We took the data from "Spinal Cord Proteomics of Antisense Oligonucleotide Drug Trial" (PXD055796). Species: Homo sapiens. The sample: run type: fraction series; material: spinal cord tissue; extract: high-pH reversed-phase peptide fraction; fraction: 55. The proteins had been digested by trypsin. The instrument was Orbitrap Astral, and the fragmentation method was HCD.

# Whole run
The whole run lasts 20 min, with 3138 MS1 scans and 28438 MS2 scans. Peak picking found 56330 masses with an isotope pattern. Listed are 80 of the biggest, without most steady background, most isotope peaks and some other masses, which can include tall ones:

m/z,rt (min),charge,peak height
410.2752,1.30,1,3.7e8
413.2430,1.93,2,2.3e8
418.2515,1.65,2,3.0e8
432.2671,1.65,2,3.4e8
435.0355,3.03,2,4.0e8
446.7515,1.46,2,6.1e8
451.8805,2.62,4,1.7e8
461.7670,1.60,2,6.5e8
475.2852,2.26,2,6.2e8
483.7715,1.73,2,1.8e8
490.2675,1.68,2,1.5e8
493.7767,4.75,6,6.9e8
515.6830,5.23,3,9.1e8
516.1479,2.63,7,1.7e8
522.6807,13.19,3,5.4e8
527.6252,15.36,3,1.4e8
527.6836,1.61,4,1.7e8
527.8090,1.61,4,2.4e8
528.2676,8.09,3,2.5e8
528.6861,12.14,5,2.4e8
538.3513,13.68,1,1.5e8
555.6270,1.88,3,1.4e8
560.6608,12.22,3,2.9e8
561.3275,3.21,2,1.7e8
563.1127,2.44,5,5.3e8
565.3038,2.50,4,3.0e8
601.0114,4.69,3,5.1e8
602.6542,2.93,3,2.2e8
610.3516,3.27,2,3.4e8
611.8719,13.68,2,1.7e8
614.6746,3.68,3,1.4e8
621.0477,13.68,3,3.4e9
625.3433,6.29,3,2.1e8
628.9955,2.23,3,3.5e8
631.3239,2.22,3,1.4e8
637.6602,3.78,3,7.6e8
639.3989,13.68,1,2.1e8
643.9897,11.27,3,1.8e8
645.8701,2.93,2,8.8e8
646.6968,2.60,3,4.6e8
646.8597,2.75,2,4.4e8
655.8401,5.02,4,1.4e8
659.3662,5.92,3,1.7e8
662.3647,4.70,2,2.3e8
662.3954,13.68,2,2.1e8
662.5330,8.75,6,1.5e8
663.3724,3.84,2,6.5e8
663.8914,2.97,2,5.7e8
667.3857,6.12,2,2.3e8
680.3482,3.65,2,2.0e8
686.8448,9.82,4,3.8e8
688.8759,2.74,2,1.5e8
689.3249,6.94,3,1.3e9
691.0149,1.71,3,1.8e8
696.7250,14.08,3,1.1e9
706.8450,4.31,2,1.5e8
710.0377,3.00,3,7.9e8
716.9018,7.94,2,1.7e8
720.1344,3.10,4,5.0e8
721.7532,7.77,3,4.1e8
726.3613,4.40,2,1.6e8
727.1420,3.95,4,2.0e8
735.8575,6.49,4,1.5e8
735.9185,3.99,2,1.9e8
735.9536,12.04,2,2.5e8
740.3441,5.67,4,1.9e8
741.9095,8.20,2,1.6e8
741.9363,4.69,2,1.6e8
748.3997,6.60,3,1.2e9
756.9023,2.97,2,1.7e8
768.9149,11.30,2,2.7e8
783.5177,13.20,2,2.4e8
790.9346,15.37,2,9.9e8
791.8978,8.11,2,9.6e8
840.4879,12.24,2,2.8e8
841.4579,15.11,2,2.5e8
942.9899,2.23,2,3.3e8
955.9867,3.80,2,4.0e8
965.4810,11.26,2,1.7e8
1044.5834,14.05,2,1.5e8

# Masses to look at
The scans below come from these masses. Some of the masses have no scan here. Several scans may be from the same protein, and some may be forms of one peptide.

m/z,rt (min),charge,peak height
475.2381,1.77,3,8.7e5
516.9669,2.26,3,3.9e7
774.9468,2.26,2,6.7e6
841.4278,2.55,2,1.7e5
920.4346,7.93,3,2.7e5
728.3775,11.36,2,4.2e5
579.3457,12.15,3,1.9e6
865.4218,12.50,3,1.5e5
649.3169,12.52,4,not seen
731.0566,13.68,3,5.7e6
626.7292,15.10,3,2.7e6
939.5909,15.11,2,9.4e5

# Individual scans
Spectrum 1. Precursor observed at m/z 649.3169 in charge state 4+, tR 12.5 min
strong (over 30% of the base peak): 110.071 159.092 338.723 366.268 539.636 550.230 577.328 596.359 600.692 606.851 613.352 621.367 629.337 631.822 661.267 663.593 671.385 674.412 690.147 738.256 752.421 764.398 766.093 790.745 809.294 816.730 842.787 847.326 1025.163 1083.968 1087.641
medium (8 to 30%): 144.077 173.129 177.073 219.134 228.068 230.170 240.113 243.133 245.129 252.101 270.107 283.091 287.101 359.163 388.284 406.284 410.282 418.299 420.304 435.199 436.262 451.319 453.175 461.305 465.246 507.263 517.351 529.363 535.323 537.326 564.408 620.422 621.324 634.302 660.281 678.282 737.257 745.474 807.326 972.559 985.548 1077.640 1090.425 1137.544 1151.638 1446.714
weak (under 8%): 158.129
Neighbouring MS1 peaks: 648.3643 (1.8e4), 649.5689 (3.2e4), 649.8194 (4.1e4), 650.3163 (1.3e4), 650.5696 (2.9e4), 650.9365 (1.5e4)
Sequence: [+304.2071]-IIDVVQDHYVDWEQDMER
Probability correct: 90%
Other contenders: none found
From: LEM domain-containing protein 2 (LEMD2, Q8NC56)
Peaks accounted for: imm(H) 110.071, imm(W) 159.092, b1+ 418.299, y3+ 435.199, y4+ 550.230, y5-H2O+ 660.281, y5-NH3+ 661.267, y5+ 678.282, b4+ 745.474, y6+ 807.326, b7+ 1087.641, y8-H2O+ 1090.425, b16-NH3++ 1137.544

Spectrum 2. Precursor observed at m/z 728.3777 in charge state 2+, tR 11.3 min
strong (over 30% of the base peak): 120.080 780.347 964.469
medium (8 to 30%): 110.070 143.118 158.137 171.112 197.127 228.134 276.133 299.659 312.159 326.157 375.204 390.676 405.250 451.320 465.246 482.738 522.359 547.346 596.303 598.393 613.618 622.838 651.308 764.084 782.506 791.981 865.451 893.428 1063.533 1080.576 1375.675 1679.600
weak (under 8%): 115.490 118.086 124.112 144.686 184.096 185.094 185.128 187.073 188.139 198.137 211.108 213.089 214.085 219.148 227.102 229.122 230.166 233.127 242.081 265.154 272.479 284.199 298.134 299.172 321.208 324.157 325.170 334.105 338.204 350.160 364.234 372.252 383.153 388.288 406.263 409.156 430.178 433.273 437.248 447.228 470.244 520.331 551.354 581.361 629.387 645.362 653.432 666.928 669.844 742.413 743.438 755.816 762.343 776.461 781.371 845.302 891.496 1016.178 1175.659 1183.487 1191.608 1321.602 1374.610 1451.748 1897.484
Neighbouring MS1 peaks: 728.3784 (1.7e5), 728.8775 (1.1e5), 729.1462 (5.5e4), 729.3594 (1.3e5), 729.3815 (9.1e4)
Sequence: [+304.2071]-C[+57.0215]GEEIAVQFV
Probability correct: 99%
Other contenders: none found
From: D-3-phosphoglycerate dehydrogenase (PHGDH, O43175)
Peaks accounted for: y1+ 118.086, imm(F) 120.080, y2+ 265.154, int AVQ 299.172, y3-H2O+ 375.204, a1+ 437.248, b1+ 465.246, b3+ 651.308, b4-H2O+ 762.343, b4+ 780.347, b5+ 893.428, b6+ 964.469, b7+ 1063.533, b8+ 1191.608

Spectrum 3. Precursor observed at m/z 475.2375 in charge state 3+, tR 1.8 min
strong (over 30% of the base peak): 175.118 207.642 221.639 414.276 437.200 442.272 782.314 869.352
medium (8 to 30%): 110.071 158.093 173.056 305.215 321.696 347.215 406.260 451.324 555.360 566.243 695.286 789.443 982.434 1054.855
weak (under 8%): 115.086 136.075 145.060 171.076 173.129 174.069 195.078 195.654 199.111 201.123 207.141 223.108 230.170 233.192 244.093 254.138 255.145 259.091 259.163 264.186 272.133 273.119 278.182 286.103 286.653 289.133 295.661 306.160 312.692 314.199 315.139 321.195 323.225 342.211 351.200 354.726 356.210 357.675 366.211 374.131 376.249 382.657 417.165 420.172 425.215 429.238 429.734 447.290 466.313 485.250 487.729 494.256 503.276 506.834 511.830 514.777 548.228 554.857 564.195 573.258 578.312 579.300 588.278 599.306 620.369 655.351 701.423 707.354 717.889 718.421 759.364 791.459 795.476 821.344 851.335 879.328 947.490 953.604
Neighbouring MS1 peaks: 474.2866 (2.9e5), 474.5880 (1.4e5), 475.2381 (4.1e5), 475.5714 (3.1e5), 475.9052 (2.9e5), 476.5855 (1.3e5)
Sequence: [+304.2071]-HLSSEEMMR
Probability correct: 99%
Other contenders: none found
From: Transcription elongation factor A protein-like 3 (TCEAL3, Q969E4) (or a close relative)
Peaks accounted for: imm(H) 110.071, y1-NH3+ 158.093, int LS-CO 173.129, y1+ 175.118, int LS 201.123, b1++ 221.639, int EE 259.091, b2++ 278.182, y2-NH3+ 289.133, whole tag 305.215, y2+ 306.160, b3-H2O++ 312.692, b3++ 321.696, b4-H2O++ 356.210, y6-H2O++ 382.657, a1+ 414.276, y3-NH3+ 420.172, b5++ 429.734, y3+ 437.200, b1+ 442.272, b6-H2O++ 485.250, b6++ 494.256, y4-H2O+ 548.228, b2+ 555.360, y4+ 566.243, y5+ 695.286, y6+ 782.314, y7-H2O+ 851.335, y7+ 869.352, y8+ 982.434

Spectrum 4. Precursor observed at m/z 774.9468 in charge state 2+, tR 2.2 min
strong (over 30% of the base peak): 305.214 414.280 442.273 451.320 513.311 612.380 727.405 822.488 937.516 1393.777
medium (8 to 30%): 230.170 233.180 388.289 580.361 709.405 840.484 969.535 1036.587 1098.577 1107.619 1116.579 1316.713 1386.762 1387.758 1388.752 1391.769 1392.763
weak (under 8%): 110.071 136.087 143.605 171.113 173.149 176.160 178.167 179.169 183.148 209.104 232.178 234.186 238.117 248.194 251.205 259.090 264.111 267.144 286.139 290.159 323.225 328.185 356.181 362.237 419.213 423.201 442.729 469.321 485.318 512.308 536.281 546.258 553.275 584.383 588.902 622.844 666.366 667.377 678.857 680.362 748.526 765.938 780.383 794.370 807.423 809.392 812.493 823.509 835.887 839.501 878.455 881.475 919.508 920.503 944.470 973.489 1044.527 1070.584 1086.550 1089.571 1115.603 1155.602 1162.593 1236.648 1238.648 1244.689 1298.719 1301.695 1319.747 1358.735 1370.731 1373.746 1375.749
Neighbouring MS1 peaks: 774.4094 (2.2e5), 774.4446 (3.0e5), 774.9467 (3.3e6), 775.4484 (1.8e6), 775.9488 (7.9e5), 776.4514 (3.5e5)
Sequence: [+304.2071]-HAVDIEEK[+304.2071]
Probability correct: 99%
Other contenders: none found
From: Septin-4 (SEPTIN4, O43236)
Peaks accounted for: imm(H) 110.071, int AV 171.113, int EE 259.090, int AVD 286.139, whole tag 305.214, int VDI 328.185, a1+ 414.280, b1+ 442.273, y1+ 451.320, a2+ 485.318, b2+ 513.311, y2+ 580.361, a3+ 584.383, b3+ 612.380, y3+ 709.405, b4+ 727.405, precursor-H2O++ 765.938, a5+ 812.493, y4+ 822.488, b5+ 840.484, y5-H2O+ 919.508, y5+ 937.516, b6+ 969.535, y6+ 1036.587, a7+ 1070.584, b7+ 1098.577, y7+ 1107.619

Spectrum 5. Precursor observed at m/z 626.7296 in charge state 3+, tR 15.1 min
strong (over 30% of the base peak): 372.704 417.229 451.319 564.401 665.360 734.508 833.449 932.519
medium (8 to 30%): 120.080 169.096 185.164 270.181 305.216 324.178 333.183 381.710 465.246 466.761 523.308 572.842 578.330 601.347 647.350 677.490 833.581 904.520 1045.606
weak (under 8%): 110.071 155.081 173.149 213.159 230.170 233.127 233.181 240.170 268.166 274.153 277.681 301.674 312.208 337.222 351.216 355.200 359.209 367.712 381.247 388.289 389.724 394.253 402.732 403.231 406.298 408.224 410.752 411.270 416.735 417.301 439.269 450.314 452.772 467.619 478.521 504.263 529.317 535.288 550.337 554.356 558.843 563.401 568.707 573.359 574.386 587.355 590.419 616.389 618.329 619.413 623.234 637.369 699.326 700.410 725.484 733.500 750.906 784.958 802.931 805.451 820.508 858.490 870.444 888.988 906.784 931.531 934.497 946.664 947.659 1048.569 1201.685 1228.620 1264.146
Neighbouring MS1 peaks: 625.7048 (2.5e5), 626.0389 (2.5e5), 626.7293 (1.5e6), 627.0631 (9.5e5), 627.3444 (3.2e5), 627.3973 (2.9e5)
Sequence: [+304.2071]-C[+57.0215]LSPAVIVGLLK[+304.2071]
Probability correct: 99%
Other contenders: none found
From: D-3-phosphoglycerate dehydrogenase (PHGDH, O43175)
Peaks accounted for: int PA 169.096, int VI-CO 185.164, int VI 213.159, int PAV 268.166, int IVG 270.181, whole tag 305.216, int SPAV 355.200, int PAVI 381.247, y1+ 451.319, b1+ 465.246, a2+ 550.337, y2+ 564.401, b2+ 578.330, a3+ 637.369, b3-H2O+ 647.350, b3+ 665.360, y3+ 677.490, y4+ 734.508, a5+ 805.451, b5+ 833.449, y5+ 833.581, a6+ 904.520, b6+ 932.519, y6+ 946.664, b7+ 1045.606, b9+ 1201.685

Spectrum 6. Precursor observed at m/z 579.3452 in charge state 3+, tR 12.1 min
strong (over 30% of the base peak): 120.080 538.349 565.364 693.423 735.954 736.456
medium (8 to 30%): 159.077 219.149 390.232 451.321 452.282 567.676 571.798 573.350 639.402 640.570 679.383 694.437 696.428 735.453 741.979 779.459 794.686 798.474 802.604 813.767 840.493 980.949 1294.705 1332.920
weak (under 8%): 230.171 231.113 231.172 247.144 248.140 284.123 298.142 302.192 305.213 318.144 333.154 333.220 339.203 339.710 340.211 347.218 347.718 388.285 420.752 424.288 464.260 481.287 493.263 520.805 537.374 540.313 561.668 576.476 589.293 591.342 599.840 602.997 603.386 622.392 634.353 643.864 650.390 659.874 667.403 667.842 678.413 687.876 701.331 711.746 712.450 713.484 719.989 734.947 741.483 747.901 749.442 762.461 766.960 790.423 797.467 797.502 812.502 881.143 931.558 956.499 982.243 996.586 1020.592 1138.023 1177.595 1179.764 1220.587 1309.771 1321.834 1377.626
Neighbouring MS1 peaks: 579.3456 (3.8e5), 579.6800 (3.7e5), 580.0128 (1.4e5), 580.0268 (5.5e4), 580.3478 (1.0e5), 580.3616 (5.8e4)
Sequence: [+304.2071]-FLQFVTGTSK[+304.2071]
Probability correct: 99%
Other contenders: none found
From: E3 ubiquitin-protein ligase HUWE1 (HUWE1, Q7Z6Z7)
Peaks accounted for: imm(F) 120.080, int TG 159.077, int FV-CO 219.149, int FV 247.144, whole tag 305.213, y4-H2O++ 339.710, y5-H2O++ 390.232, a1+ 424.288, y1+ 451.321, b1+ 452.282, a2+ 537.374, y2+ 538.349, b2+ 565.364, precursor-H2O+++ 573.350, y9-NH3++ 634.353, y3+ 639.402, y4-H2O+ 678.413, y4-NH3+ 679.383, b3+ 693.423, y4+ 696.428, y5-H2O+ 779.459, y5+ 797.467, a4+ 812.502, b4+ 840.493

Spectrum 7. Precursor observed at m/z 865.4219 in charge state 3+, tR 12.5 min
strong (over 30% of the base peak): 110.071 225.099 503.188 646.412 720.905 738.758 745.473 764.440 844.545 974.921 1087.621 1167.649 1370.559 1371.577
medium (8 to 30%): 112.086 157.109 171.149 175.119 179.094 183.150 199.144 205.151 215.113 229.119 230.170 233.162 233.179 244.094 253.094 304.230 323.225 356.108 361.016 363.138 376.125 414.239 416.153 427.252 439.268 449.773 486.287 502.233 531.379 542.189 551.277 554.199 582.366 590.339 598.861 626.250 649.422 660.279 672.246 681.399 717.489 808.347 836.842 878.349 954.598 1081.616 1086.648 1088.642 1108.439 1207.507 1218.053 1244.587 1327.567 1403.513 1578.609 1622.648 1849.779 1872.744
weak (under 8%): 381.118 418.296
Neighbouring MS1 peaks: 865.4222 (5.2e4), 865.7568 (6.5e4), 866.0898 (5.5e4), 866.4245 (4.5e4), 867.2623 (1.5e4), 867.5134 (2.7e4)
The same neutral mass as scan 1, in a different charge state and at about the same time. Recurring here: scan 1's b1+, b4+ and b7+.
Sequence: [+304.2071]-IIDVVQDHYVDWEQDMER
Probability correct: 99%
Other contenders: none found
From: LEM domain-containing protein 2 (LEMD2, Q8NC56)
Peaks accounted for: imm(H) 110.071, imm(R-NH3) 112.086, y1-H2O+ 157.109, y1+ 175.119, int DHY 416.153, b1+ 418.296, int IDVV 427.252, b2+ 531.379, b3+ 646.412, y5-H2O+ 660.279, b4+ 745.473, b5+ 844.545, b6-H2O+ 954.598, y15++ 974.921, b7+ 1087.621, y8+ 1108.439, y9+ 1207.507, y10+ 1370.559, y12+ 1622.648, y14+ 1849.779

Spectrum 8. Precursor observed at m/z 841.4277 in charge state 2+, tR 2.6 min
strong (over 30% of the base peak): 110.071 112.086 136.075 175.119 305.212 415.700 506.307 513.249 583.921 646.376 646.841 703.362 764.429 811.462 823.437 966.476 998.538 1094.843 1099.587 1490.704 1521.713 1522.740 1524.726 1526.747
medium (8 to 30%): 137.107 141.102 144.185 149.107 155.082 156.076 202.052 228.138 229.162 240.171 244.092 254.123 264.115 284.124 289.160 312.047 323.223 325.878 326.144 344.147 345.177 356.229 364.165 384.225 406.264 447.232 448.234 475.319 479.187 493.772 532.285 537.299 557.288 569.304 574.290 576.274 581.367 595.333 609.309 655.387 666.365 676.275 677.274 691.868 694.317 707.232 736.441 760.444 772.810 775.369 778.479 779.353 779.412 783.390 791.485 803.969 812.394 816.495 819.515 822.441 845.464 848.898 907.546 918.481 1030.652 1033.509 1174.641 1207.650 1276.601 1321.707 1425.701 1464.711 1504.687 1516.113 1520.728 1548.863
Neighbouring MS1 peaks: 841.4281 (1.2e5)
Sequence: [+304.2071]-TMVQVNEETGNR
Probability correct: 75%
Other contenders: none found
From: E3 ubiquitin-protein ligase HUWE1 (HUWE1, Q7Z6Z7), if the peptide is right
Peaks accounted for: imm(R-NH3) 112.086, y1+ 175.119, y2+ 289.160, whole tag 305.212, b1+ 406.264, y4+ 447.232, b2+ 537.299, y5+ 576.274, a4+ 736.441, b4+ 764.429, y11+ 1276.601, b11-NH3+ 1490.704

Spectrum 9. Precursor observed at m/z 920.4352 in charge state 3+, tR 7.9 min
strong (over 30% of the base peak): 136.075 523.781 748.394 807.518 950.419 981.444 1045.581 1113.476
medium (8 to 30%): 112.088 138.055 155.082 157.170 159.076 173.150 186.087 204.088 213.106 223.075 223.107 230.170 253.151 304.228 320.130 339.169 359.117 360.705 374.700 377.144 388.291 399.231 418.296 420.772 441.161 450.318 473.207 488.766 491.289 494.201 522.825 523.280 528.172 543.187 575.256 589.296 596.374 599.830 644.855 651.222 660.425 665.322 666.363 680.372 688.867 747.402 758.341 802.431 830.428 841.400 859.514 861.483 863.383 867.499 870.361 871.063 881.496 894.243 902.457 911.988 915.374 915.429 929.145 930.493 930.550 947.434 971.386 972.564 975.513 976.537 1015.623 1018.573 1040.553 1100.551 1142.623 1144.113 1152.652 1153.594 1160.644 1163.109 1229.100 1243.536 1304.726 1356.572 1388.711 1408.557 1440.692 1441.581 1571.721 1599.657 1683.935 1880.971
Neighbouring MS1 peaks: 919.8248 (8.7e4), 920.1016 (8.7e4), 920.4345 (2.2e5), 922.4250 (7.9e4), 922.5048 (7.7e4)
Sequence: [+304.2071]-WEQINALGADNEYSSQEESQR isolated at M+1
Probability correct: 90%
Other contenders: none found
From: Protein unc-13 homolog B (UNC13B, O14795)
Peaks accounted for: imm(R-NH3) 112.088, imm(Y) 136.075, b1+ 491.289, b3+ 748.394, y6-H2O+ 758.341, b4+ 861.483, y7+ 863.383, y8+ 950.419, b5+ 975.513, y9+ 1113.476, b7-NH3+ 1142.623, y11+ 1356.572, y14+ 1599.657

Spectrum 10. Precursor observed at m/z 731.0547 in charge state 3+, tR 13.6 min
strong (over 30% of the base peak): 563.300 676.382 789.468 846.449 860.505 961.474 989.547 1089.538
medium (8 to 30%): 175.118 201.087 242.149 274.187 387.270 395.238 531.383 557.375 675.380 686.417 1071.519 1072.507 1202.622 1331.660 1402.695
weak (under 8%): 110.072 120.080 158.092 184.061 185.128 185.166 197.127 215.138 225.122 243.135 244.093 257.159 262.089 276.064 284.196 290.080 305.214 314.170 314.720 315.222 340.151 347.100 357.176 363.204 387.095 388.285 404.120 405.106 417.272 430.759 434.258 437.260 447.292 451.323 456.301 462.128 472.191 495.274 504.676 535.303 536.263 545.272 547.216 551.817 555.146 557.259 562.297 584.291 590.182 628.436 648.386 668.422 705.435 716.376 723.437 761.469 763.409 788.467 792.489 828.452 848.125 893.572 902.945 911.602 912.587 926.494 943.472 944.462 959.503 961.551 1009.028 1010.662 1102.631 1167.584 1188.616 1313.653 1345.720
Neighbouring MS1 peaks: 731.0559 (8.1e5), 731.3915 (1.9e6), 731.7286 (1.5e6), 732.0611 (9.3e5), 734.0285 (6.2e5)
Sequence: [+304.2071]-EELIAELQDC[+57.0215]EGLIVR
Probability correct: 99%
Other contenders: none found
From: D-3-phosphoglycerate dehydrogenase (PHGDH, O43175)
Peaks accounted for: y1-NH3+ 158.092, y1+ 175.118, int IA 185.128, int AE 201.087, int EL-CO 215.138, int EL-H2O 225.122, int LQ 242.149, int EL 243.135, int QD 244.093, y2-NH3+ 257.159, y2+ 274.187, int DC[+57.0215] 276.064, int GLI 284.196, int C[+57.0215]E 290.080, whole tag 305.214, int IAE 314.170, int C[+57.0215]EG 347.100, int LQD 357.176, int DC[+57.0215]E-H2O 387.095, y3+ 387.270, int QDC[+57.0215] 404.120, int DC[+57.0215]E 405.106, b1+ 434.258, int DC[+57.0215]EG 462.128, a2+ 535.303, y9-H2O++ 536.263, y9++ 545.272, y5+ 557.375, b2+ 563.300, a3+ 648.386, b3+ 676.382, y6+ 686.417, a4+ 761.469, b4+ 789.468, y7+ 846.449, b5+ 860.505, y8-H2O+ 943.472, y8+ 961.474, a6+ 961.551, b6+ 989.547, y9-H2O+ 1071.519, y9-NH3+ 1072.507, y9+ 1089.538, b7+ 1102.631, y10+ 1202.622, y11-H2O+ 1313.653, y11+ 1331.660, b9+ 1345.720, y12+ 1402.695

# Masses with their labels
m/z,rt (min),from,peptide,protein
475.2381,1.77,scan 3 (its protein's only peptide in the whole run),[+304.2071]-HLSSEEMMR,TCEAL3 (or a close relative) (rests on one peptide)
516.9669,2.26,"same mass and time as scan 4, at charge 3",[+304.2071]-HAVDIEEK[+304.2071],SEPTIN4
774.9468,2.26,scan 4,[+304.2071]-HAVDIEEK[+304.2071],SEPTIN4
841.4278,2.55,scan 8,[+304.2071]-TMVQVNEETGNR (uncertain),"HUWE1, if the peptide is right"
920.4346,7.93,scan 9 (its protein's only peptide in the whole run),[+304.2071]-WEQINALGADNEYSSQEESQR isolated at M+1,UNC13B (rests on one peptide)
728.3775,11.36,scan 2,[+304.2071]-C[+57.0215]GEEIAVQFV,PHGDH
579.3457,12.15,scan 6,[+304.2071]-FLQFVTGTSK[+304.2071],HUWE1
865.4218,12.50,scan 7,[+304.2071]-IIDVVQDHYVDWEQDMER,LEMD2
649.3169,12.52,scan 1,[+304.2071]-IIDVVQDHYVDWEQDMER,LEMD2
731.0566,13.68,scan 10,[+304.2071]-EELIAELQDC[+57.0215]EGLIVR,PHGDH
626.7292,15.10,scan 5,[+304.2071]-C[+57.0215]LSPAVIVGLLK[+304.2071],PHGDH
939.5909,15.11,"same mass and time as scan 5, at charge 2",[+304.2071]-C[+57.0215]LSPAVIVGLLK[+304.2071],PHGDH

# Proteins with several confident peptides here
- Scans 2, 5 and 10: 3 peptides of D-3-phosphoglycerate dehydrogenase (PHGDH, O43175). These scans cover residues 39-54, 295-304 and 369-380 of its 533 residues.